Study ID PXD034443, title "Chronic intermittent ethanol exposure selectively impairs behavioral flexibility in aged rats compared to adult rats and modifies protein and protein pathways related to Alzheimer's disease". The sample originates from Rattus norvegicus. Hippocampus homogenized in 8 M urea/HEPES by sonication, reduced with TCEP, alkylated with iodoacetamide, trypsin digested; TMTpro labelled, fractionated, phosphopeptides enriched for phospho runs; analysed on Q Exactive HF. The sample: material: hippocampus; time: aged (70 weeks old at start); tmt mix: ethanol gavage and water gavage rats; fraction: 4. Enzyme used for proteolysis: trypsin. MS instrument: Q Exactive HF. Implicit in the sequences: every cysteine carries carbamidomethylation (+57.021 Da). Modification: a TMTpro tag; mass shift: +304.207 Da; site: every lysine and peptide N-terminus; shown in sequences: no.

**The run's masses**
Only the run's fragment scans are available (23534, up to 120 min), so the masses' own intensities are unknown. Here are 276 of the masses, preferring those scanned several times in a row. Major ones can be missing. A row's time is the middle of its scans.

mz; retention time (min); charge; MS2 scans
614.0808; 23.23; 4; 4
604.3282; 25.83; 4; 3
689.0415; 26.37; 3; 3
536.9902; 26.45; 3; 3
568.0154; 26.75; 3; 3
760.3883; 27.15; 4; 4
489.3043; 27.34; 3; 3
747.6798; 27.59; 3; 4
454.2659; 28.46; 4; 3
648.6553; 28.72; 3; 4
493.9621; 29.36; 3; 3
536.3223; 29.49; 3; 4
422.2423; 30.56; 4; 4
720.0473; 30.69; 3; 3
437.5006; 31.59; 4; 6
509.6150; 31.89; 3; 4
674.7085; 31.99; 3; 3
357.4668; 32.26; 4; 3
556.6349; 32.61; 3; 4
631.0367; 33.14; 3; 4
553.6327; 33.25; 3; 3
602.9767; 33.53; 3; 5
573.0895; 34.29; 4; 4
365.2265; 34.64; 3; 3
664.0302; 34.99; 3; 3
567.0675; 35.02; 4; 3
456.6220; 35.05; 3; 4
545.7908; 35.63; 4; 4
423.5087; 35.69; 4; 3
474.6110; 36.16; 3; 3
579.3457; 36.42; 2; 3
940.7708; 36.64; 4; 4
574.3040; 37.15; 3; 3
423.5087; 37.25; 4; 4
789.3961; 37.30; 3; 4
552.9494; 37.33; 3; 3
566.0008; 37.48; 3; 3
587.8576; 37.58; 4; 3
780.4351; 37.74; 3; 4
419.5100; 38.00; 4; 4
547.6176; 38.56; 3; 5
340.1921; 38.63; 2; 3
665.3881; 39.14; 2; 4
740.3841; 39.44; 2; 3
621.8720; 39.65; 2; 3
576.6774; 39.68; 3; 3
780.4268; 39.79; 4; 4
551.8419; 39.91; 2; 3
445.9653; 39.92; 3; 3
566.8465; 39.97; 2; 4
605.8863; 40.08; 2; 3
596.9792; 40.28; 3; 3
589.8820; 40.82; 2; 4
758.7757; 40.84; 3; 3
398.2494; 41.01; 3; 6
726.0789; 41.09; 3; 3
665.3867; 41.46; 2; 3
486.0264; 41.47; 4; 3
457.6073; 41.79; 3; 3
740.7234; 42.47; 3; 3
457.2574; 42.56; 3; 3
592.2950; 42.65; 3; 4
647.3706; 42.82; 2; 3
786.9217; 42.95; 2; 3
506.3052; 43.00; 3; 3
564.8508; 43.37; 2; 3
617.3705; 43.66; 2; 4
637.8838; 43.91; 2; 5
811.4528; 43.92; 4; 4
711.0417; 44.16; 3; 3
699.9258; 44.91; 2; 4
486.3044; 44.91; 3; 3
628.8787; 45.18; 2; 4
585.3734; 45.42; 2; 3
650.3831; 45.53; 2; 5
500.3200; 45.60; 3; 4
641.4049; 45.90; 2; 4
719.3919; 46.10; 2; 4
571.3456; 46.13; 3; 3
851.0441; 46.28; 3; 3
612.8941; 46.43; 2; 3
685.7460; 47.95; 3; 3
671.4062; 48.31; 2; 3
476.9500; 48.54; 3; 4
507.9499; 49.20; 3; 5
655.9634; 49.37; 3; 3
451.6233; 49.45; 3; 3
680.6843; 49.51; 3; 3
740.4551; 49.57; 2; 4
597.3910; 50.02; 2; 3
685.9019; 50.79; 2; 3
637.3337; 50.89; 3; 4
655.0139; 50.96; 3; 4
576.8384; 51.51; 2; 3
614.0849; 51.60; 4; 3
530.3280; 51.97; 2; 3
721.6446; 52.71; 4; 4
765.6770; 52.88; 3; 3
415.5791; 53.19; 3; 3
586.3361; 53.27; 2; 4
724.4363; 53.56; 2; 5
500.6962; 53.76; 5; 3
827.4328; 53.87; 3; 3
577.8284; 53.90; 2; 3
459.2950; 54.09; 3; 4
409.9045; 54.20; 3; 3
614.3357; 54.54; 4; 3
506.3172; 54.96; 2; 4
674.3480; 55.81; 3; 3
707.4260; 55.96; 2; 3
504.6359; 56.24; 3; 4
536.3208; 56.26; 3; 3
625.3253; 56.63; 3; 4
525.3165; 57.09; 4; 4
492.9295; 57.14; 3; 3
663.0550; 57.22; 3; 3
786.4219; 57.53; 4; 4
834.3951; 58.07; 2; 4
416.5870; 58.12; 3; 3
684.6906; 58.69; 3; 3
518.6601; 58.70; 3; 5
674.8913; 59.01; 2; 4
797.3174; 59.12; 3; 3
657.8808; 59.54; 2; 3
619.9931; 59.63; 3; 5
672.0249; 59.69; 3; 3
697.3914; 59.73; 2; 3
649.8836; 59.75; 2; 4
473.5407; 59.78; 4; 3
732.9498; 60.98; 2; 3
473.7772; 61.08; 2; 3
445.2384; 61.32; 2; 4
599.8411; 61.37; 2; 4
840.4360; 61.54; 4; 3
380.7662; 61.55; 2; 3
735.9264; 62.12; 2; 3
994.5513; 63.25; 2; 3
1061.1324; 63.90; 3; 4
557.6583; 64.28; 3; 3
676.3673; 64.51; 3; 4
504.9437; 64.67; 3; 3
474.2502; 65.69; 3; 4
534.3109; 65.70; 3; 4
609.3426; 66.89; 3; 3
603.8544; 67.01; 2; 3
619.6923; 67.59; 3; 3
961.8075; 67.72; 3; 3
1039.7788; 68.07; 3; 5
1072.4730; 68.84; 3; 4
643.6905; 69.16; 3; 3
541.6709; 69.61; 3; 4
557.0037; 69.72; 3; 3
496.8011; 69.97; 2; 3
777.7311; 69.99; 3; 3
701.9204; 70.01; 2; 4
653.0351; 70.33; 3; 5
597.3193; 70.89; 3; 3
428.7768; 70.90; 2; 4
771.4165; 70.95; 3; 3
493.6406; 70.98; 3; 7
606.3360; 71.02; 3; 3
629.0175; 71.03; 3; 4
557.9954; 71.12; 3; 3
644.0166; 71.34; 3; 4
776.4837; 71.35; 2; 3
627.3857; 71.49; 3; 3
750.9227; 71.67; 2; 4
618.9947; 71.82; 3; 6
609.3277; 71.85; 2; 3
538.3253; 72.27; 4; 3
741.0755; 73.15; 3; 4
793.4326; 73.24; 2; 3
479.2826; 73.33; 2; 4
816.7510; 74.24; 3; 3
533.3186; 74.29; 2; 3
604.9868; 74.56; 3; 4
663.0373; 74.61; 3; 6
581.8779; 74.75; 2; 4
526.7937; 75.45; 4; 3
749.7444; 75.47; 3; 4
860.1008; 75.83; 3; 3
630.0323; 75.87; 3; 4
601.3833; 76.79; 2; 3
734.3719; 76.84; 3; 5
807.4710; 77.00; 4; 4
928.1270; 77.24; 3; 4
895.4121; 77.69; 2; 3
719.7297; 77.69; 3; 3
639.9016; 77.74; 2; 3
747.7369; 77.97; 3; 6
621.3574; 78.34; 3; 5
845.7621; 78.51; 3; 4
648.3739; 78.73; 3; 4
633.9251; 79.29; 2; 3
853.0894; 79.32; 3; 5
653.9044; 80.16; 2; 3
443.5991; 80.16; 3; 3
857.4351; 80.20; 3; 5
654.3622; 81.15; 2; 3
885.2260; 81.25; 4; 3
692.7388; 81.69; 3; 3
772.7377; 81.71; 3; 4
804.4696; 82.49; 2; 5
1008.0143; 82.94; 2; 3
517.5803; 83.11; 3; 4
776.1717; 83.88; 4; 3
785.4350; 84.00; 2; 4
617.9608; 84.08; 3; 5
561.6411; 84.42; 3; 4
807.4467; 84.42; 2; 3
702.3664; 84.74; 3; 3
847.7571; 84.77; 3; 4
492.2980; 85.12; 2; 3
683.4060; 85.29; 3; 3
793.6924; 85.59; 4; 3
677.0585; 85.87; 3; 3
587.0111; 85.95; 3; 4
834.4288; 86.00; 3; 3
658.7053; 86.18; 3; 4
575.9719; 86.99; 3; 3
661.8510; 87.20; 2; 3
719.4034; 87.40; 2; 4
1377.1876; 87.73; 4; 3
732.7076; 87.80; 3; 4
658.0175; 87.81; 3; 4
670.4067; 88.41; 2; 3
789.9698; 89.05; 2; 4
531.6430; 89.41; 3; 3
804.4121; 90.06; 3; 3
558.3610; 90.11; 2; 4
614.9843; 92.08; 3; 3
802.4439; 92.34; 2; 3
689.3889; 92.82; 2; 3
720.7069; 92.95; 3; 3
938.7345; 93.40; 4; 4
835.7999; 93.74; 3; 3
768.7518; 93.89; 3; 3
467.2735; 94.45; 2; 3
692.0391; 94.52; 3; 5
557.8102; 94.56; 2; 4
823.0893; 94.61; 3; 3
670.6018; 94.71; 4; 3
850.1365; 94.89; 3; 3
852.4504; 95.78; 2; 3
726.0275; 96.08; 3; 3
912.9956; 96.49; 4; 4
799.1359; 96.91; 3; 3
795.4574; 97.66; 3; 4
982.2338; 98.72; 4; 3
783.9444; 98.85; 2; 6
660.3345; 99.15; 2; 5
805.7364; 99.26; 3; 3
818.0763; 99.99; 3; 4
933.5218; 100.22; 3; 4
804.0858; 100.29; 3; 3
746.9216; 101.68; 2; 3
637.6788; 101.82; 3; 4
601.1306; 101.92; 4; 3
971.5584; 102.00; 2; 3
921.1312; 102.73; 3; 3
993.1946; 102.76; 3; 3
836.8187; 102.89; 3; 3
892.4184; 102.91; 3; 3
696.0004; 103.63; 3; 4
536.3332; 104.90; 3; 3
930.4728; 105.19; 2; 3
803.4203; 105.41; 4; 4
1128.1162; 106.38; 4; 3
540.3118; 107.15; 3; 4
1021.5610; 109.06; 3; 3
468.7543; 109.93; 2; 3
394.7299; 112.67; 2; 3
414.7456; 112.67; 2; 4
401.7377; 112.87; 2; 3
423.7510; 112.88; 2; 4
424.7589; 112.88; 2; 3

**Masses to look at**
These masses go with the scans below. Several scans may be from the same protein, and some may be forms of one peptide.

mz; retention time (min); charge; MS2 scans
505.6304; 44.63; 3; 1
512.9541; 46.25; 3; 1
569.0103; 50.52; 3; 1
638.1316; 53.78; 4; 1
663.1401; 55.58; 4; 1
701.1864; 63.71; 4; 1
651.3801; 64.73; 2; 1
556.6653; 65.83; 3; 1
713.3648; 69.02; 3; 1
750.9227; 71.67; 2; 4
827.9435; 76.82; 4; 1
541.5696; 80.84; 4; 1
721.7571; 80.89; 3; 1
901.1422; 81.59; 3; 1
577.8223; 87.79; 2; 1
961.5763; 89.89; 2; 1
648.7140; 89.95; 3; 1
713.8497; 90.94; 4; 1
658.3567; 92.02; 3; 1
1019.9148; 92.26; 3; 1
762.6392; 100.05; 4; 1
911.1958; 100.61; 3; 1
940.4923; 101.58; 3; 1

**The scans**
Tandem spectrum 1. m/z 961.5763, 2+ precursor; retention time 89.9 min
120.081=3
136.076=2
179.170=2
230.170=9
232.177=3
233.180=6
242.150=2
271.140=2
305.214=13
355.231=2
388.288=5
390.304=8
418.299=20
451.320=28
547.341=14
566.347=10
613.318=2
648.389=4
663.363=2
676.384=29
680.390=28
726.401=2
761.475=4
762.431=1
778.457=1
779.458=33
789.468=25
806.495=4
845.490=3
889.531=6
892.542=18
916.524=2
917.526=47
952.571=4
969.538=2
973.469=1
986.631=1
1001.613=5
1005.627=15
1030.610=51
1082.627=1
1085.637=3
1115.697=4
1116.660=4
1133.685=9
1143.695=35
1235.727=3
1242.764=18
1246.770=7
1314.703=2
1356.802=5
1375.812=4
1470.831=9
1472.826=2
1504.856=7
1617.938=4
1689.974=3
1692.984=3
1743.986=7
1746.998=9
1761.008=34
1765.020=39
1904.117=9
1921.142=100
Identified fragments: 451.320 -> y1 +K, 566.347 -> y2 +D, 680.390 -> y3 +N, 779.458 -> y4 +V, 892.542 -> y5 +I, 1005.627 -> y6 +L, 1133.685 -> y7 +Q, 1246.770 -> y8 +L, 1375.812 -> y9 +E, 1504.856 -> y10 +E, 418.299 -> b1 +I, 547.341 -> b2 +E, 676.384 -> b3 +E, 789.468 -> b4 +L, 917.526 -> b5 +Q, 1030.610 -> b6 +L, 1143.695 -> b7 +I, 1242.764 -> b8 +V, 1356.802 -> b9 +N, 663.363 -> y3-NH3, 762.431 -> y4-NH3, 1116.660 -> y7-NH3, 390.304 -> a1, 648.389 -> a3, 761.475 -> a4, 889.531 -> a5, 1115.697 -> a7, 952.571 -> precursor-H2O^2, 242.150 -> LQ internal, 305.214 -> cleaved tag
Rank 1: IEELQLIVNDK
Certainty: 99%
Next best: none

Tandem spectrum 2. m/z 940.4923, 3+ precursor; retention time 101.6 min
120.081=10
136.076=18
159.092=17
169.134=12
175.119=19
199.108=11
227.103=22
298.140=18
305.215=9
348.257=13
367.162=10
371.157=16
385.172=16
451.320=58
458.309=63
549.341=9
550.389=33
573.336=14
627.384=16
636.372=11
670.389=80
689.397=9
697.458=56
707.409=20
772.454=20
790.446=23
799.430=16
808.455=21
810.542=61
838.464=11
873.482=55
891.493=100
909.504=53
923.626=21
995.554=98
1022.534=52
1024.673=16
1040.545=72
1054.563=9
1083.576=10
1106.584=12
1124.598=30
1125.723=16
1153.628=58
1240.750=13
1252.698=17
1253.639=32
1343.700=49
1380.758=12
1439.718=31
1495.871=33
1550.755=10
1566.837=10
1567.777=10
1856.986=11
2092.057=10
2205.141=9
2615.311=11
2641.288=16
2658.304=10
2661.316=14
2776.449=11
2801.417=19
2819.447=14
Identified fragments: 175.119 -> y1 +R, 458.309 -> y4 +GLI, 573.336 -> y5 +N(+0.98), 670.389 -> y6 +P, 799.430 -> y7 +E, 995.554 -> y9 +PV, 1124.598 -> y10 +E, 1253.639 -> y11 +E, 1439.718 -> y12 +W, 1567.777 -> y13 +Q, 549.341 -> b2 +ML, 636.372 -> b3 +S, 707.409 -> b4 +A, 808.455 -> b5 +T, 909.504 -> b6 +T, 1040.545 -> b7 +M, 1153.628 -> b8 +I, 1252.698 -> b9 +V, 1380.758 -> b10 +Q, 1566.837 -> b11 +W, 1106.584 -> y10-H2O, 1550.755 -> y13-NH3, 689.397 -> b4-H2O, 790.446 -> b5-H2O, 891.493 -> b6-H2O, 1022.534 -> b7-H2O, 199.108 -> EP-CO internal, 227.103 -> EP internal, 159.092 -> imm(W), 305.215 -> cleaved tag
Rank 1: MLSATTMIVQWEEPVEPN(+0.98)GLIR
Certainty: 99%
Next best: none

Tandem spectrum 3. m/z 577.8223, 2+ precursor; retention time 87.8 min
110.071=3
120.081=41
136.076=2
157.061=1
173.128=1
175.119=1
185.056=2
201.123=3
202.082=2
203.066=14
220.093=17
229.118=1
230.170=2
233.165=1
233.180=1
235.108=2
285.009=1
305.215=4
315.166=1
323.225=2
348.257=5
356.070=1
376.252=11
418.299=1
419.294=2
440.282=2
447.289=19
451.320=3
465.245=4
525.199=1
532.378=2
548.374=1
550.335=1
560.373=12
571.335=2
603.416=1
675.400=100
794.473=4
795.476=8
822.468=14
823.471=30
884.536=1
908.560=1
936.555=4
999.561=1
Identified fragments: 220.093 -> y2 +SN, 376.252 -> b1 +A, 447.289 -> b2 +A, 560.373 -> b3 +I, 675.400 -> b4 +D, 822.468 -> b5 +F, 202.082 -> y2-H2O, 203.066 -> y2-NH3, 315.166 -> y3-H2O, 348.257 -> a1, 419.294 -> a2, 532.378 -> a3, 794.473 -> a5, 173.128 -> LS-CO internal, 201.123 -> LS internal, 229.118 -> ID internal, 120.081 -> imm(F), 305.215 -> cleaved tag
Rank 1: AAIDFLSN
Certainty: 99%
Next best: none

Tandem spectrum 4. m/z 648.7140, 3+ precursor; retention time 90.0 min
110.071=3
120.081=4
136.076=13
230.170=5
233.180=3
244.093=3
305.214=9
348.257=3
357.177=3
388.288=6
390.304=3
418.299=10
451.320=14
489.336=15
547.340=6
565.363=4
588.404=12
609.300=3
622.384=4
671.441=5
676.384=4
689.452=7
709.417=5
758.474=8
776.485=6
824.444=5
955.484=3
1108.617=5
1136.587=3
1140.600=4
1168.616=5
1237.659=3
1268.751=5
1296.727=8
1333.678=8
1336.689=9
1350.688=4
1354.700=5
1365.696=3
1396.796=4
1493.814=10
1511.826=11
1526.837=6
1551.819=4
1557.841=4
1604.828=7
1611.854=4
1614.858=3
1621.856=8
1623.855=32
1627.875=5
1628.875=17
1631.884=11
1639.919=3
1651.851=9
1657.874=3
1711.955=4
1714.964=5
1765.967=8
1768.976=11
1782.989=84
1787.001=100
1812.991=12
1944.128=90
Identified fragments: -
Rank 1: no confident match

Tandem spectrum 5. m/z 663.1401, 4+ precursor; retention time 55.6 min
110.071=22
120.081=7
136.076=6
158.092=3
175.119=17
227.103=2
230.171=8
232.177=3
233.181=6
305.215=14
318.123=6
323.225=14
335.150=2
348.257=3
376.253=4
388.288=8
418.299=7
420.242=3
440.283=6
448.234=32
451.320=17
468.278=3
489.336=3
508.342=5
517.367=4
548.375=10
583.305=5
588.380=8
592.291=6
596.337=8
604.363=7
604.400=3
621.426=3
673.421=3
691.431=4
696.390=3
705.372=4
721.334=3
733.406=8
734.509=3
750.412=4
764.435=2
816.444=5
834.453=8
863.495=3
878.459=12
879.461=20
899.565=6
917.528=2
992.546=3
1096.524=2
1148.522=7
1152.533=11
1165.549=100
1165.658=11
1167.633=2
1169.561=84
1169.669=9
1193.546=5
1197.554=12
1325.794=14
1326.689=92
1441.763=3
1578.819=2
Identified fragments: 451.320 -> y1 +K, 588.380 -> y2 +H, 899.565 -> y5 +PTL, 376.253 -> b1 +A, 489.336 -> b2 +L, 604.363 -> b3 +D, 733.406 -> b4 +E, 834.453 -> b5 +T, 816.444 -> b5-H2O, 348.257 -> a1, 110.071 -> imm(H), 305.215 -> cleaved tag
Rank 1: ALDETLENQKPTLHK
Certainty: 90%
Next best: none

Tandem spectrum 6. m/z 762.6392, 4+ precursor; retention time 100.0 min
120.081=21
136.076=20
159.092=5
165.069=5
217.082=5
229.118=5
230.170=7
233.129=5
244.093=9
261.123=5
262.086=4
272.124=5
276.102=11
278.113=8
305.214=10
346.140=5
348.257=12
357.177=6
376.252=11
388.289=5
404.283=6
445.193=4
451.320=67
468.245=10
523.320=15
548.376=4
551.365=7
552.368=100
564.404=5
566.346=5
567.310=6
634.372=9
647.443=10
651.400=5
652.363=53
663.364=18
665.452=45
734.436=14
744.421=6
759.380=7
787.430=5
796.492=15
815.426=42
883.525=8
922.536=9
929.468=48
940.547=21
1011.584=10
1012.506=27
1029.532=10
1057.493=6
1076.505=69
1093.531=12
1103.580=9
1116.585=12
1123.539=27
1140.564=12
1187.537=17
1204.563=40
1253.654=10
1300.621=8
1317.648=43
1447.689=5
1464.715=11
Identified fragments: 451.320 -> y1 +K, 552.368 -> y2 +T, 665.452 -> y3 +L, 796.492 -> y4 +M, 883.525 -> y5 +S, 940.547 -> y6 +G, 1011.584 -> y7 +A, 376.252 -> b1 +A, 523.320 -> b2 +F, 652.363 -> b3 +E, 815.426 -> b4 +Y, 929.468 -> b5 +N, 1076.505 -> b6 +M(+15.99), 1204.563 -> b7 +Q, 1317.648 -> b8 +I, 1464.715 -> b9 +F, 647.443 -> y3-H2O, 922.536 -> y6-H2O, 1012.506 -> b6-CH4SO, 1140.564 -> b7-CH4SO, 1187.537 -> b7-NH3, 1253.654 -> b8-CH4SO, 1300.621 -> b8-NH3, 1447.689 -> b9-NH3, 348.257 -> a1, 787.430 -> a4, 217.082 -> SE internal, 229.118 -> LD internal, 244.093 -> DQ internal, 262.086 -> NM(+15.99) internal, 276.102 -> M(+15.99)Q internal, 278.113 -> YN internal, 357.177 -> LDQ internal, 445.193 -> SELD internal, 120.081 -> imm(F), 136.076 -> imm(Y), 305.214 -> cleaved tag
Rank 1: AFEYNM(+15.99)QIFSELDQAGSMLTK
Certainty: 99%
Next best: none

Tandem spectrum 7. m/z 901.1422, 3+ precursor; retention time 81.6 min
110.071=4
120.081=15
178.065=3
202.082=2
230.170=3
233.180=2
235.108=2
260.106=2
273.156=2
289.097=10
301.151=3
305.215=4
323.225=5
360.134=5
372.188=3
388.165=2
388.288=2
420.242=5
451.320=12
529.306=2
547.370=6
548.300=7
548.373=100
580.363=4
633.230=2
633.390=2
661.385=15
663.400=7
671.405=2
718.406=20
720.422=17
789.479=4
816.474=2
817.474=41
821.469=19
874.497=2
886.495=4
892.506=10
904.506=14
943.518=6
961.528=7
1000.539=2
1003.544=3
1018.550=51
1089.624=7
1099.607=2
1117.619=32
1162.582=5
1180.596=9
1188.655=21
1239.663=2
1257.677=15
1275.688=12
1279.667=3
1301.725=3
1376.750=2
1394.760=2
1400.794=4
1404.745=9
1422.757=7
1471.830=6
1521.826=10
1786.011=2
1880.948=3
Identified fragments: 451.320 -> y1 +K, 548.373 -> y2 +P, 663.400 -> y3 +D, 720.422 -> y4 +G, 821.469 -> y5 +T, 892.506 -> y6 +A, 1180.596 -> y8 +CQ, 1279.667 -> y9 +V, 420.242 -> b1 +D, 548.300 -> b2 +Q, 661.385 -> b3 +I, 718.406 -> b4 +G, 817.474 -> b5 +V, 904.506 -> b6 +S, 961.528 -> b7 +G, 1018.550 -> b8 +G, 1117.619 -> b9 +V, 1188.655 -> b10 +A, 1275.688 -> b11 +S, 1422.757 -> b12 +F, 1521.826 -> b13 +V, 1880.948 -> b16 +CQA, 874.497 -> y6-H2O, 1003.544 -> y7-NH3, 1162.582 -> y8-H2O, 886.495 -> b6-H2O, 943.518 -> b7-H2O, 1000.539 -> b8-H2O, 1099.607 -> b9-H2O, 1257.677 -> b11-H2O, 1404.745 -> b12-H2O, 633.390 -> a3, 789.479 -> a5, 1089.624 -> a9, 1394.760 -> a12, 202.082 -> SGG internal, 235.108 -> SF internal, 260.106 -> VC internal, 289.097 -> CQ internal, 301.151 -> QAT internal, 360.134 -> CQA internal, 388.165 -> VCQ internal, 120.081 -> imm(F), 305.215 -> cleaved tag
Rank 1: DQIGVSGGVASFVCQATGDPK
Certainty: 99%
Next best: none

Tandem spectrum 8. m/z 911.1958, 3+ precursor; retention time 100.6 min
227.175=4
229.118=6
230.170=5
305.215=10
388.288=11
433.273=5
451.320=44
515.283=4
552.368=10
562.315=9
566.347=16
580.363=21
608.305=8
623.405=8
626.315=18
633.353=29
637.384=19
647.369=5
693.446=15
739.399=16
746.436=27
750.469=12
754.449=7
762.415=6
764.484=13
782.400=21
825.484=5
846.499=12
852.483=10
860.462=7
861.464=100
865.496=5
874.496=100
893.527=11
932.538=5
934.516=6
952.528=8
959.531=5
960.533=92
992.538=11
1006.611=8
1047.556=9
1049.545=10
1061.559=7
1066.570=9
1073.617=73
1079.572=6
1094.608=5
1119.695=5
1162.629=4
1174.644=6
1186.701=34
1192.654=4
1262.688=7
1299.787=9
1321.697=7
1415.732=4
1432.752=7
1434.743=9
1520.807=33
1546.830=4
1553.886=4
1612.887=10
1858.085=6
Identified fragments: 451.320 -> y1 +K, 580.363 -> y2 +E, 693.446 -> y3 +L, 764.484 -> y4 +A, 893.527 -> y5 +E, 1006.611 -> y6 +L, 1119.695 -> y7 +L, 1858.085 -> y14, 647.369 -> b3 +EVN, 874.496 -> b5 +NI, 1612.887 -> b12, 846.499 -> a5, 626.315 -> PPTTTQ internal, 305.215 -> cleaved tag
Rank 1: EVNNIPPTTTQILLEALEK
Certainty: 99%
Next best: none

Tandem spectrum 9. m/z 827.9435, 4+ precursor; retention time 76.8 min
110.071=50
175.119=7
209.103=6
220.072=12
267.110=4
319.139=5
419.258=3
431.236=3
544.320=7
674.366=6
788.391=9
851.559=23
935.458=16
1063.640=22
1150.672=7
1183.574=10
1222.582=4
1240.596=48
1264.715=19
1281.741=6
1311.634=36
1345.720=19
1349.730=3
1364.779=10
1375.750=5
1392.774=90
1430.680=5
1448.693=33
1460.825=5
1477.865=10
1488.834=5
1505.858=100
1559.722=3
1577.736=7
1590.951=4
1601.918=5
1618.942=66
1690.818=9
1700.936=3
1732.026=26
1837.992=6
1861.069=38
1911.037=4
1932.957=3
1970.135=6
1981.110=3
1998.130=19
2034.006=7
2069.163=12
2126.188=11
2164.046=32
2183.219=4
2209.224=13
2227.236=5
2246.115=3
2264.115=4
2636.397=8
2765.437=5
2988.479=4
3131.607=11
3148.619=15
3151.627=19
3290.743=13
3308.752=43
Identified fragments: 175.119 -> y1 +R, 431.236 -> y3 +QQ, 544.320 -> y4 +I, 788.391 -> y6 +DE, 935.458 -> y7 +F, 1183.574 -> y9 +TF, 1240.596 -> y10 +G, 1311.634 -> y11 +A, 1448.693 -> y12 +H, 1577.736 -> y13 +E, 1690.818 -> y14 +L, 2246.115 -> y19, 419.258 -> b1 +N, 851.559 -> b2 +K, 1063.640 -> b4 +PD, 1150.672 -> b5 +S, 1264.715 -> b6 +N, 1392.774 -> b7 +Q, 1505.858 -> b8 +L, 1618.942 -> b9 +I, 1732.026 -> b10 +L, 1861.069 -> b11 +E, 1998.130 -> b12 +H, 2069.163 -> b13 +A, 2126.188 -> b14 +G, 2227.236 -> b15 +T, 2636.397 -> b18 +FFD, 2765.437 -> b19 +E, 1222.582 -> y10-H2O, 1430.680 -> y12-H2O, 1559.722 -> y13-H2O, 1375.750 -> b7-NH3, 1488.834 -> b8-NH3, 1601.918 -> b9-NH3, 1981.110 -> b12-NH3, 2209.224 -> b15-H2O, 1364.779 -> a7, 1477.865 -> a8, 1590.951 -> a9, 1970.135 -> a12, 3308.752 -> precursor, 209.103 -> HA internal, 267.110 -> EH internal, 110.071 -> imm(H)
Rank 1: NKPDSNQLILEHAGTFFDEIQQR
Certainty: 99%
Next best: none

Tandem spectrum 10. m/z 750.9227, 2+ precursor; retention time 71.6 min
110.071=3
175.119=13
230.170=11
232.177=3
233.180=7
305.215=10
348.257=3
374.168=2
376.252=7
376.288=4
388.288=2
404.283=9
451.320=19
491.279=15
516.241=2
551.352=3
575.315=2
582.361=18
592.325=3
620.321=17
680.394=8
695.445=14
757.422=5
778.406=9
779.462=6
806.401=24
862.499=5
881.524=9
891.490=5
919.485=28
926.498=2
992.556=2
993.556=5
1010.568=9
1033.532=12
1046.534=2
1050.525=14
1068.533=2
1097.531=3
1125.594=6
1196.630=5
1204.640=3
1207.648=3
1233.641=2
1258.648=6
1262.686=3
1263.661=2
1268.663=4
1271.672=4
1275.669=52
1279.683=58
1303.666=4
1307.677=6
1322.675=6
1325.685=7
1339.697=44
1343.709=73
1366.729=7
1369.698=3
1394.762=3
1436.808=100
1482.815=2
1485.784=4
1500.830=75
Identified fragments: 451.320 -> y1 +K, 582.361 -> y2 +M, 695.445 -> y3 +L, 881.524 -> y4 +W, 1010.568 -> y5 +E, 1125.594 -> y6 +D, 376.252 -> b1 +A, 491.279 -> b2 +D, 620.321 -> b3 +E, 806.401 -> b4 +W, 919.485 -> b5 +L, 1050.525 -> b6 +M, 992.556 -> y5-H2O, 348.257 -> a1, 592.325 -> a3, 778.406 -> a4, 891.490 -> a5, 1500.830 -> precursor, 305.215 -> cleaved tag
Rank 1: ADEWLMK
Certainty: 99%
Next best: none
Further peaks fit a co-eluting peptide: VFEVM(+15.99)LATDR, charge 2, m/z 750.90; its peaks: 175.119 -> y1, 551.352 -> b2, 575.315 -> y5, 680.394 -> b3, 779.462 -> b4, 926.498 -> b5, 1097.531 -> y9

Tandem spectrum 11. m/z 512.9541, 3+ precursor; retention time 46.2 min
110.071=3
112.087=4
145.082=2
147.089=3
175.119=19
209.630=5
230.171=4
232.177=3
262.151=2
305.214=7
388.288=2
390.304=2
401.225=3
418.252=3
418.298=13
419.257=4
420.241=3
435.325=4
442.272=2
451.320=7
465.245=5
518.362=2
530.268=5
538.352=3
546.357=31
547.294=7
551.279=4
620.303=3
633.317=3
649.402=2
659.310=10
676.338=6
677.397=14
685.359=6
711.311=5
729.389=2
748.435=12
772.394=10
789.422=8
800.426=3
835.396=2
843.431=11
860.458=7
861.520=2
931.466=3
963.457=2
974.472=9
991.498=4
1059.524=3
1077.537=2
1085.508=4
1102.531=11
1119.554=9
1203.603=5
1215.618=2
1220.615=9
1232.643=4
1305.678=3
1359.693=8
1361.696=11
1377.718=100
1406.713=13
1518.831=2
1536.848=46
Identified fragments: 175.119 -> y1 +R, 418.252 -> y3 +SR, 209.630 -> y3^2, 547.294 -> y4 +E, 676.338 -> y5 +E, 789.422 -> y6 +L, 860.458 -> y7 +A, 991.498 -> y8 +M, 1119.554 -> y9 +Q, 418.298 -> b1 +L, 546.357 -> b2 +Q, 677.397 -> b3 +M, 748.435 -> b4 +A, 861.520 -> b5 +L, 401.225 -> y3-NH3, 530.268 -> y4-NH3, 659.310 -> y5-NH3, 772.394 -> y6-NH3, 843.431 -> y7-NH3, 974.472 -> y8-NH3, 1102.531 -> y9-NH3, 551.279 -> y9-H2O^2, 390.304 -> a1, 518.362 -> a2, 649.402 -> a3, 1536.848 -> precursor, 112.087 -> imm(R-NH3), 305.214 -> cleaved tag
Rank 1: LQMALEESRR
Certainty: 99%
Next best: none

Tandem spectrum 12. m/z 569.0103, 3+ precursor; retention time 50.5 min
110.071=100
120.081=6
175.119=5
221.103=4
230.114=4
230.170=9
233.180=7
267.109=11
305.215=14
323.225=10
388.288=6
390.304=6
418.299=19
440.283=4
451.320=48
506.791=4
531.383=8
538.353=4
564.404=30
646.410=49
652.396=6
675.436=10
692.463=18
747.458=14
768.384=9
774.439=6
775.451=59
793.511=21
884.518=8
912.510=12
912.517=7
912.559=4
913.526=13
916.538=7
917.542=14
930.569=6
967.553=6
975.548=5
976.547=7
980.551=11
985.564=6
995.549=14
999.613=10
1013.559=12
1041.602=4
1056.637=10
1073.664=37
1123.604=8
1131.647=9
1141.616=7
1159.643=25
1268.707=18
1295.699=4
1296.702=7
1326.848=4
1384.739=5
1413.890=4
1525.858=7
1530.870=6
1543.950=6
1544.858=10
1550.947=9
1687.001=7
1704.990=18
Identified fragments: 451.320 -> y1 +K, 564.404 -> y2 +L, 692.463 -> y3 +Q, 793.511 -> y4 +T, 930.569 -> y5 +H, 418.299 -> b1 +L, 531.383 -> b2 +I, 646.410 -> b3 +D, 775.451 -> b4 +E, 912.510 -> b5 +H, 1013.559 -> b6 +T, 1141.616 -> b7 +Q, 675.436 -> y3-NH3, 912.559 -> y5-H2O, 1041.602 -> y6-H2O, 995.549 -> b6-H2O, 1123.604 -> b7-H2O, 390.304 -> a1, 747.458 -> a4, 884.518 -> a5, 985.564 -> a6, 230.114 -> TQ internal, 267.109 -> EH internal, 110.071 -> imm(H), 305.215 -> cleaved tag
Rank 1: LIDEHTQLK
Certainty: 99%
Next best: none

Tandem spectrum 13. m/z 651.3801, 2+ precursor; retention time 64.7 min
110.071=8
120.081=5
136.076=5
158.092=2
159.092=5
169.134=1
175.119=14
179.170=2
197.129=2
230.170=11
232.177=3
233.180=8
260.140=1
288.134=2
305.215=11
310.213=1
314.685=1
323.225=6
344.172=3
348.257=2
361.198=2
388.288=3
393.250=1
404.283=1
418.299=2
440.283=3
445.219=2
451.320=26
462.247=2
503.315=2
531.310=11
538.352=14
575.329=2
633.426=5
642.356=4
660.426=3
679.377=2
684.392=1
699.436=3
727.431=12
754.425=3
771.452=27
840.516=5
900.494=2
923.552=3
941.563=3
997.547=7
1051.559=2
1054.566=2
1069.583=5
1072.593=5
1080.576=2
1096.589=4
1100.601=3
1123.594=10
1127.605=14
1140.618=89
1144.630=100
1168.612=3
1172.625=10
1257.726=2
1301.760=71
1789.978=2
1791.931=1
Identified fragments: 175.119 -> y1 +R, 361.198 -> y2 +W, 462.247 -> y3 +T, 575.329 -> y4 +I, 771.452 -> y6 +PV, 900.494 -> y7 +E, 531.310 -> b2 +PE, 727.431 -> b4 +PV, 840.516 -> b5 +I, 941.563 -> b6 +T, 158.092 -> y1-NH3, 344.172 -> y2-NH3, 445.219 -> y3-NH3, 754.425 -> y6-NH3, 923.552 -> b6-H2O, 503.315 -> a2, 699.436 -> a4, 1301.760 -> precursor, 159.092 -> imm(W), 305.215 -> cleaved tag
Rank 1: PEPVITWR
Certainty: 99%
Next best: none

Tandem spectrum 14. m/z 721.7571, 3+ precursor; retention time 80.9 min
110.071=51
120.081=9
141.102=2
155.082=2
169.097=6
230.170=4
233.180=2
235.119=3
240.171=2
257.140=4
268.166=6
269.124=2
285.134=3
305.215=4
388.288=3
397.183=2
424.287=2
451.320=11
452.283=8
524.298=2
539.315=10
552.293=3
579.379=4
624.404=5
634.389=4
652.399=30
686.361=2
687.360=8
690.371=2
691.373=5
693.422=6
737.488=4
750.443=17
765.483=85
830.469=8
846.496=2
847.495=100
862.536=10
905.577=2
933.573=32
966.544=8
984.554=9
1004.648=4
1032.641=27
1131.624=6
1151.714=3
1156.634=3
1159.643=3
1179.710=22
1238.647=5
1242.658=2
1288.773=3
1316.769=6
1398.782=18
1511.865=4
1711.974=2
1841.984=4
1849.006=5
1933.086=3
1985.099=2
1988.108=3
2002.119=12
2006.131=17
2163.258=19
Identified fragments: 451.320 -> y1 +K, 579.379 -> y2 +Q, 693.422 -> y3 +N, 750.443 -> y4 +G, 847.495 -> y5 +P, 984.554 -> y6 +H, 1131.624 -> y7 +F, 1398.782 -> y10 +PAV, 1511.865 -> y11 +L, 1711.974 -> y13 +SI, 452.283 -> b1 +F, 539.315 -> b2 +S, 652.399 -> b3 +I, 765.483 -> b4 +L, 862.536 -> b5 +P, 933.573 -> b6 +A, 1032.641 -> b7 +V, 1179.710 -> b8 +F, 1316.769 -> b9 +H, 830.469 -> y5-NH3, 634.389 -> b3-H2O, 424.287 -> a1, 624.404 -> a3, 737.488 -> a4, 905.577 -> a6, 1004.648 -> a7, 1151.714 -> a8, 1288.773 -> a9, 2163.258 -> precursor, 141.102 -> PA-CO internal, 155.082 -> PG internal, 169.097 -> PA internal, 235.119 -> HP internal, 257.140 -> FH-CO internal, 268.166 -> PAV internal, 269.124 -> PGN internal, 285.134 -> FH internal, 397.183 -> PGNQ internal, 552.293 -> PAVFH internal, 110.071 -> imm(H), 120.081 -> imm(F), 305.215 -> cleaved tag
Rank 1: FSILPAVFHPGNQK
Certainty: 99%
Next best: none

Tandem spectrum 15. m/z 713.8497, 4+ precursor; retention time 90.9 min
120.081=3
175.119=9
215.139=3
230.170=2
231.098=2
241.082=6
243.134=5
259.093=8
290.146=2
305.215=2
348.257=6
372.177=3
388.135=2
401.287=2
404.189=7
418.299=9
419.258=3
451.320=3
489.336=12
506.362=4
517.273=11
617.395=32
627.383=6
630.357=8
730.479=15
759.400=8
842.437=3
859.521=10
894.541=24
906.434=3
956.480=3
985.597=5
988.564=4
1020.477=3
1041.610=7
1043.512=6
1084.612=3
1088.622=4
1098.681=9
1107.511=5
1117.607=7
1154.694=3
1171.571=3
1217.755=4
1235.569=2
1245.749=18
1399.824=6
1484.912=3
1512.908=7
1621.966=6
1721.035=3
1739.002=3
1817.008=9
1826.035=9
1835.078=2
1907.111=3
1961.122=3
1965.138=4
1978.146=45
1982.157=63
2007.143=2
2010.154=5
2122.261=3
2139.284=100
Identified fragments: 175.119 -> y1 +R, 290.146 -> y2 +D, 404.189 -> y3 +N, 517.273 -> y4 +L, 630.357 -> y5 +L, 759.400 -> y6 +E, 906.434 -> y7 +M(+15.99), 1020.477 -> y8 +N, 1107.511 -> y9 +S, 1235.569 -> y10 +Q, 418.299 -> b1 +I, 489.336 -> b2 +A, 617.395 -> b3 +Q, 730.479 -> b4 +L, 859.521 -> b5 +E, 988.564 -> b6 +E, 1117.607 -> b7 +E, 842.437 -> y7-CH4SO, 956.480 -> y8-CH4SO, 1043.512 -> y9-CH4SO, 1171.571 -> y10-CH4SO, 372.177 -> LEE internal, 388.135 -> EEE internal, 305.215 -> cleaved tag
Rank 1: IAQLEEELEEEQSNM(+15.99)ELLNDR
Certainty: 99%
Next best: none

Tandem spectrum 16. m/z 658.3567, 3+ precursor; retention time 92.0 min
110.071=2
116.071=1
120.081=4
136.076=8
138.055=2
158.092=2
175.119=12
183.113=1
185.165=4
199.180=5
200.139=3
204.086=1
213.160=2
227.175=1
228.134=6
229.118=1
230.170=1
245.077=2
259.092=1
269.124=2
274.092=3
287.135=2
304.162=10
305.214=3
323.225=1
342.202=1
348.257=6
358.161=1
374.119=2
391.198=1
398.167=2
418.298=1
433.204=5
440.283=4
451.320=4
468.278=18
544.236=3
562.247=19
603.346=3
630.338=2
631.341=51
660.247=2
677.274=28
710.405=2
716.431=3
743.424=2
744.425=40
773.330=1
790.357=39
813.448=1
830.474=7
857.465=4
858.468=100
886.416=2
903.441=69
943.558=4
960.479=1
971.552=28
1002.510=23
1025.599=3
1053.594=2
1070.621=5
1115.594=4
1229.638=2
Identified fragments: 175.119 -> y1 +R, 304.162 -> y2 +E, 433.204 -> y3 +E, 562.247 -> y4 +E, 677.274 -> y5 +D, 790.357 -> y6 +I, 903.441 -> y7 +L, 1002.510 -> y8 +V, 1115.594 -> y9 +L, 1229.638 -> y10 +N, 468.278 -> b1 +Y, 631.341 -> b2 +Y, 744.425 -> b3 +L, 858.468 -> b4 +N, 971.552 -> b5 +L, 1070.621 -> b6 +V, 158.092 -> y1-NH3, 287.135 -> y2-NH3, 544.236 -> y4-H2O, 660.247 -> y5-NH3, 773.330 -> y6-NH3, 886.416 -> y7-NH3, 1053.594 -> b6-NH3, 440.283 -> a1, 603.346 -> a2, 716.431 -> a3, 830.474 -> a4, 943.558 -> a5, 185.165 -> LV-CO internal, 199.180 -> LI-CO internal, 200.139 -> LN-CO internal, 213.160 -> LV internal, 227.175 -> LI internal, 228.134 -> LN internal, 229.118 -> ID internal, 245.077 -> DE internal, 259.092 -> EE internal, 342.202 -> LID internal, 358.161 -> IDE internal, 374.119 -> DEE internal, 391.198 -> YLN internal, 136.076 -> imm(Y), 305.214 -> cleaved tag
Rank 1: YYLNLVLIDEEER
Certainty: 99%
Next best: none

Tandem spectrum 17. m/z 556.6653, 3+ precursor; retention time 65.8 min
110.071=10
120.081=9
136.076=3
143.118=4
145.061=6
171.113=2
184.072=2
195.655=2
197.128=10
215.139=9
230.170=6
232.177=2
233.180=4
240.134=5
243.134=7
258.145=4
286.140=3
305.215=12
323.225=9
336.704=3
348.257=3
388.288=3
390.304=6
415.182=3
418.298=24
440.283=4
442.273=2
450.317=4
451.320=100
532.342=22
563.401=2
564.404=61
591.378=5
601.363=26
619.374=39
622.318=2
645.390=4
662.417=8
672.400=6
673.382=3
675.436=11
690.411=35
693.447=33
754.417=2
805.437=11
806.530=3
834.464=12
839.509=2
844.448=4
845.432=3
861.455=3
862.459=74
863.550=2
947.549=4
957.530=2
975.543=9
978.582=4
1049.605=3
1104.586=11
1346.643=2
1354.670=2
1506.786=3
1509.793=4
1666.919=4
Identified fragments: 451.320 -> y1 +K, 564.404 -> y2 +I, 693.447 -> y3 +E, 806.530 -> y4 +L, 863.550 -> y5 +G, 978.582 -> y6 +N(+0.98), 418.298 -> b1 +I, 532.342 -> b2 +N, 619.374 -> b3 +S, 690.411 -> b4 +A, 805.437 -> b5 +N(+0.98), 862.459 -> b6 +G, 975.543 -> b7 +L, 1104.586 -> b8 +E, 675.436 -> y3-H2O, 601.363 -> b3-H2O, 672.400 -> b4-H2O, 673.382 -> b4-NH3, 844.448 -> b6-H2O, 845.432 -> b6-NH3, 957.530 -> b7-H2O, 390.304 -> a1, 591.378 -> a3, 662.417 -> a4, 834.464 -> a6, 947.549 -> a7, 143.118 -> GL-CO internal, 171.113 -> GL internal, 215.139 -> LE-CO internal, 243.134 -> LE internal, 286.140 -> N(+0.98)GL internal, 415.182 -> N(+0.98)GLE internal, 305.215 -> cleaved tag
Rank 1: INSAN(+0.98)GLEIK
Certainty: 99%
Next best: none

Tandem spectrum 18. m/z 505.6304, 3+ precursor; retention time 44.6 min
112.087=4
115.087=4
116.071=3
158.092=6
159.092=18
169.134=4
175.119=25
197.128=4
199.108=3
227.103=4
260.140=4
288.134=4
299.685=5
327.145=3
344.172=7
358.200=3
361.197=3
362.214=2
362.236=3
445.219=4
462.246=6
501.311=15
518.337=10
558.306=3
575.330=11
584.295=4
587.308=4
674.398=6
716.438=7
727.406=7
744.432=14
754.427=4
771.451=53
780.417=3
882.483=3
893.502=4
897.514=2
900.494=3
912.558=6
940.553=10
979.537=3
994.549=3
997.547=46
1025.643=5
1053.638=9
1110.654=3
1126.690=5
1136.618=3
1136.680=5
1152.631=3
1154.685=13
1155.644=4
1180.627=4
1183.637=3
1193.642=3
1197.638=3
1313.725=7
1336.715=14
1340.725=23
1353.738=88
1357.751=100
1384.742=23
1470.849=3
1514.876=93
Against scan 13, the neutral mass is about 213.12 Da heavier. Recurring here: that scan's y1, y2, y3, y4, y6 and y7. Moved by the same mass: scan 13's b2 to 744.432 (b4 here), b4 to 940.553 (b6 here), b5 to 1053.638 (b7 here), b6 to 1154.685 (b8 here).
Identified fragments: 175.119 -> y1 +R, 361.197 -> y2 +W, 462.246 -> y3 +T, 575.330 -> y4 +I, 674.398 -> y5 +V, 771.451 -> y6 +P, 900.494 -> y7 +E, 997.547 -> y8 +P, 362.236 -> b1 +G, 518.337 -> b2 +R, 744.432 -> b4 +PE, 940.553 -> b6 +PV, 1053.638 -> b7 +I, 1154.685 -> b8 +T, 158.092 -> y1-NH3, 344.172 -> y2-NH3, 445.219 -> y3-NH3, 558.306 -> y4-NH3, 754.427 -> y6-NH3, 882.483 -> y7-H2O, 979.537 -> y8-H2O, 1136.618 -> y9-NH3, 501.311 -> b2-NH3, 299.685 -> b3-NH3^2, 727.406 -> b4-NH3, 1136.680 -> b8-H2O, 716.438 -> a4, 912.558 -> a6, 1025.643 -> a7, 1126.690 -> a8, 1514.876 -> precursor, 112.087 -> imm(R-NH3), 159.092 -> imm(W)
Rank 1: GRPEPVITWR
Certainty: 99%
Next best: none

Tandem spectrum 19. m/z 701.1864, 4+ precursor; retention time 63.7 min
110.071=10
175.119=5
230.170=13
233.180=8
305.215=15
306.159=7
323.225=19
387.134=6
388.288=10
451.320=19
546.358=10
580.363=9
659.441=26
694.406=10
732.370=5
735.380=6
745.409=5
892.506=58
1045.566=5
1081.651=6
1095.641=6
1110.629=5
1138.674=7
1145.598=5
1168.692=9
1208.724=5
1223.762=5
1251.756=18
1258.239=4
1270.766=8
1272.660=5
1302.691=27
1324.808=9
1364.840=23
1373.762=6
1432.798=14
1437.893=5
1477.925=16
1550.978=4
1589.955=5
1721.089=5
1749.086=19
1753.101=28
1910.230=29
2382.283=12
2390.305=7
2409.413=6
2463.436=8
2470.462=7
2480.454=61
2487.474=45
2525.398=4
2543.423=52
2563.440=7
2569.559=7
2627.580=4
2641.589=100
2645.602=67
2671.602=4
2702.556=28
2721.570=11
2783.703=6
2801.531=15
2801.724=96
Identified fragments: 175.119 -> y1 +R, 1138.674 -> y11, 1251.756 -> y12 +L, 1364.840 -> y13 +L, 1477.925 -> y14 +L, 1324.808 -> b9, 1437.893 -> b10 +L, 1550.978 -> b11 +L, 1095.641 -> b7-NH3, 1208.724 -> b8-NH3, 2801.724 -> precursor, 305.215 -> cleaved tag
Rank 1: APPCRLLLVLLLLPALAASSRPR
Certainty: 60%
Next best: none

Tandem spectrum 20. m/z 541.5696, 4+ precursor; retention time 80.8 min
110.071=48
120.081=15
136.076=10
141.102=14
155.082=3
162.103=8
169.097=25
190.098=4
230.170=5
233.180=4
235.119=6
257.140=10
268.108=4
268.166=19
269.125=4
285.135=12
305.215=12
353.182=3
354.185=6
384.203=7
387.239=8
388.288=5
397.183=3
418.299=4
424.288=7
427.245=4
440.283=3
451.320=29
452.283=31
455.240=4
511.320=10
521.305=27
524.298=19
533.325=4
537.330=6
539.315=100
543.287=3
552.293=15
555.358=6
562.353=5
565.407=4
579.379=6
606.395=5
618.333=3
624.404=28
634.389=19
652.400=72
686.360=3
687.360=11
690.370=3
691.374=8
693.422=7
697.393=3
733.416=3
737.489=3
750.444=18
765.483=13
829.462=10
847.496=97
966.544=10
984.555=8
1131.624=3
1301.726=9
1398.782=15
The same neutral mass as scan 14, at another charge and at about the same time. The peaks in common include that scan's y1, y2, y3, y4, y5, y6, y7 and y10.
Identified fragments: 451.320 -> y1 +K, 579.379 -> y2 +Q, 693.422 -> y3 +N, 750.444 -> y4 +G, 847.496 -> y5 +P, 984.555 -> y6 +H, 1131.624 -> y7 +F, 1301.726 -> y9 +AV, 1398.782 -> y10 +P, 452.283 -> b1 +F, 539.315 -> b2 +S, 652.400 -> b3 +I, 765.483 -> b4 +L, 562.353 -> y2-NH3, 733.416 -> y4-NH3, 521.305 -> b2-H2O, 634.389 -> b3-H2O, 424.288 -> a1, 511.320 -> a2, 624.404 -> a3, 737.489 -> a4, 141.102 -> PA-CO internal, 155.082 -> PG internal, 169.097 -> PA internal, 235.119 -> HP internal, 257.140 -> FH-CO internal, 268.166 -> PAV internal, 269.125 -> PGN internal, 285.135 -> FH internal, 384.203 -> VFH internal, 397.183 -> PGNQ internal, 455.240 -> AVFH internal, 552.293 -> PAVFH internal, 110.071 -> imm(H), 120.081 -> imm(F), 305.215 -> cleaved tag
Rank 1: FSILPAVFHPGNQK
Certainty: 99%
Next best: none

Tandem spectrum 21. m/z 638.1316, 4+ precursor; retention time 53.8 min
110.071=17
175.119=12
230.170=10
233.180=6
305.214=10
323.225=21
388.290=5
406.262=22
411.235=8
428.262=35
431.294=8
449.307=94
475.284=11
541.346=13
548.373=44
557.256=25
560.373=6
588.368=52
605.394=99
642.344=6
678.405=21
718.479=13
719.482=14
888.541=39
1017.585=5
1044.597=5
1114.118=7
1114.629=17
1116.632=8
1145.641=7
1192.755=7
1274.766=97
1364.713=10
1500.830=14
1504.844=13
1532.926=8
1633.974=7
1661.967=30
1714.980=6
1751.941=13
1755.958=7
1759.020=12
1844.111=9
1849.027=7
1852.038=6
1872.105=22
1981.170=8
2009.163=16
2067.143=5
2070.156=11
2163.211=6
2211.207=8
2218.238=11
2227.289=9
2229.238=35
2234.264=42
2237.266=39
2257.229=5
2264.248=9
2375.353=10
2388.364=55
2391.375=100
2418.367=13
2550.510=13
Identified fragments: -
Rank 1: no peptide assigned

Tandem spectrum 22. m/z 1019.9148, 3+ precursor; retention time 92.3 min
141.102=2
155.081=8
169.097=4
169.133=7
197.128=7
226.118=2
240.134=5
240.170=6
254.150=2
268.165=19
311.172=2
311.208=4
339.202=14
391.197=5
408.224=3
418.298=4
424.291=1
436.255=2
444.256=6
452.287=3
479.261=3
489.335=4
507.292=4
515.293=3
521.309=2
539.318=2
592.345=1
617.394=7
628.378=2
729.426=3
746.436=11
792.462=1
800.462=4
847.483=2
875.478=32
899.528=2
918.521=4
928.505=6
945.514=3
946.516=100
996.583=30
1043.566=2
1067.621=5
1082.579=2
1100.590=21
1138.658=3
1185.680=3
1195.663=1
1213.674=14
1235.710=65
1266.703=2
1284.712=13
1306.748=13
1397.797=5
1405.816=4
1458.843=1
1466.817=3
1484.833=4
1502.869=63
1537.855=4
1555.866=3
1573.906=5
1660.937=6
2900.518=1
Identified fragments: 444.256 -> y4, 515.293 -> y5 +A, 628.378 -> y6 +L, 729.426 -> y7 +T, 800.462 -> y8 +A, 899.528 -> y9 +V, 996.583 -> y10 +P, 1067.621 -> y11 +A, 1138.658 -> y12 +A, 1235.710 -> y13 +P, 1306.748 -> y14 +A, 1405.816 -> y15 +V, 1502.869 -> y16 +P, 1573.906 -> y17 +A, 1660.937 -> y18 +S, 418.298 -> b1 +L, 489.335 -> b2 +A, 617.394 -> b3 +Q, 746.436 -> b4 +E, 875.478 -> b5 +E, 946.516 -> b6 +A, 1043.566 -> b7 +P, 1100.590 -> b8 +G, 1213.674 -> b9 +L, 1284.712 -> b10 +A, 1397.797 -> b11 +L, 1484.833 -> b12 +S, 1555.866 -> b13 +A, 928.505 -> b6-H2O, 1082.579 -> b8-H2O, 1195.663 -> b9-H2O, 1266.703 -> b10-H2O, 1466.817 -> b12-H2O, 1537.855 -> b13-H2O, 847.483 -> a5, 918.521 -> a6, 1185.680 -> a9, 141.102 -> AP-CO internal, 155.081 -> PG internal, 169.097 -> AP internal, 169.133 -> PV-CO internal, 197.128 -> PV internal, 226.118 -> APG internal, 240.134 -> APA internal, 268.165 -> PGL internal, 311.172 -> APAA internal, 339.202 -> APGL internal, 436.255 -> PVAPA internal, 452.287 -> PGLAL internal, 507.292 -> PVAPAA internal, 539.318 -> PGLALS internal
Rank 1: LAQEEAPGLALSAPVAPAAPVATLAPATR
Certainty: 99%
Next best: none

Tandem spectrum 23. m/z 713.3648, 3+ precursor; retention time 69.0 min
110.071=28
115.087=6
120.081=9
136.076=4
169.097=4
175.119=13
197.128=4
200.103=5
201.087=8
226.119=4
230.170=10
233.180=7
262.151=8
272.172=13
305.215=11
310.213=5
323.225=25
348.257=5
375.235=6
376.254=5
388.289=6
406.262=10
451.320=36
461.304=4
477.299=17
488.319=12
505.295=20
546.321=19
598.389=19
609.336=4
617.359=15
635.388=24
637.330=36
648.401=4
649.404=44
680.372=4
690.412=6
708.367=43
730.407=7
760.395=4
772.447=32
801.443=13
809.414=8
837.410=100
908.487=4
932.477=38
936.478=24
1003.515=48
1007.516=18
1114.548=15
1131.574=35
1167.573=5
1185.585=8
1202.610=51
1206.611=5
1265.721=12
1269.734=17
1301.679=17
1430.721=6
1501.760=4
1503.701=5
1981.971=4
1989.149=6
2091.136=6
Identified fragments: 175.119 -> y1 +R, 262.151 -> y2 +S, 375.235 -> y3 +L, 488.319 -> y4 +L, 635.388 -> y5 +F, 772.447 -> y6 +H, 932.477 -> y7 +C, 1003.515 -> y8 +A, 1131.574 -> y9 +Q, 1202.610 -> y10 +A, 1301.679 -> y11 +V, 1430.721 -> y12 +E, 1501.760 -> y13 +A, 406.262 -> b1 +T, 477.299 -> b2 +A, 637.330 -> b3 +C, 708.367 -> b4 +A, 837.410 -> b5 +E, 936.478 -> b6 +V, 1007.516 -> b7 +A, 1206.611 -> b9 +QA, 1503.701 -> b11 +CH, 1114.548 -> y9-NH3, 1185.585 -> y10-NH3, 609.336 -> a3, 680.372 -> a4, 809.414 -> a5, 908.487 -> a6, 200.103 -> AQ internal, 201.087 -> AE internal, 110.071 -> imm(H), 120.081 -> imm(F), 305.215 -> cleaved tag
Rank 1: TACAEVAQACHFLLSR
Certainty: 99%
Next best: none

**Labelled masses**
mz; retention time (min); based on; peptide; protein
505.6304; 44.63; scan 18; GRPEPVITWR; Lsamp
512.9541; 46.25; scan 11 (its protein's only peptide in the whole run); LQMALEESRR; Epn2 (rests on one peptide)
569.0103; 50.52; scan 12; LIDEHTQLK; Kalrn
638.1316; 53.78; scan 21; unknown; -
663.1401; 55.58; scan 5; ALDETLENQKPTLHK; Utrn
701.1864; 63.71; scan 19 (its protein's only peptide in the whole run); APPCRLLLVLLLLPALAASSRPR (uncertain); Adam23, if the peptide is right (rests on one peptide)
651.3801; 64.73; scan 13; PEPVITWR; Lsamp
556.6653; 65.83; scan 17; INSAN(+0.98)GLEIK; Lsamp
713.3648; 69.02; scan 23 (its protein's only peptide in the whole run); TACAEVAQACHFLLSR; Lss (rests on one peptide)
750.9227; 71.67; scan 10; ADEWLMK; Myh10 (or a close relative)
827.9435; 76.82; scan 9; NKPDSNQLILEHAGTFFDEIQQR; Kalrn
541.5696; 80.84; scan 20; FSILPAVFHPGNQK; Ptprs
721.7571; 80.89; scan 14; FSILPAVFHPGNQK; Ptprs
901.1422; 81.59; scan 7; DQIGVSGGVASFVCQATGDPK; Ptprs
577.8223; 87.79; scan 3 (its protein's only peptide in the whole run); AAIDFLSN; Hspa12b (rests on one peptide)
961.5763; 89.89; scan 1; IEELQLIVNDK; Psmc5
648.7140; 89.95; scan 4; unknown; -
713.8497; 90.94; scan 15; IAQLEEELEEEQSNM(+15.99)ELLNDR; Myh10
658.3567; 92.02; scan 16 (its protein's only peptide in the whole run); YYLNLVLIDEEER; Vps26b (rests on one peptide)
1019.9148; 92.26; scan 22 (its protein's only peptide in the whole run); LAQEEAPGLALSAPVAPAAPVATLAPATR; Camsap3 (rests on one peptide)
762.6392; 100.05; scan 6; AFEYNM(+15.99)QIFSELDQAGSMLTK; Hmox2
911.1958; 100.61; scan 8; EVNNIPPTTTQILLEALEK; Ptprs
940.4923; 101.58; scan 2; MLSATTMIVQWEEPVEPN(+0.98)GLIR; Ptprs

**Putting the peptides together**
- Scans 2, 7, 8, 14 and 20: 4 peptides of Receptor-type tyrosine-protein phosphatase S (Ptprs, Q64605). These scans cover residues 41-61, 424-445, 657-675 and 1188-1201 of its 1907 residues.
- Scans 9 and 12: 2 peptides of Kalirin (Kalrn, P97924). These scans cover residues 208-216 and 1351-1373 of its 2959 residues.
- Scans 10 and 15: 2 peptides of Myosin-10 (Myh10, Q9JLT0). These scans cover residues 588-594 and 1738-1758 of its 1976 residues. 1 of the peptides could also come from a close relative.
- Scans 13, 17 and 18: 3 peptides of Limbic system-associated membrane protein (Lsamp, Q62813). These scans cover residues 157-166 and 258-267 of its 338 residues.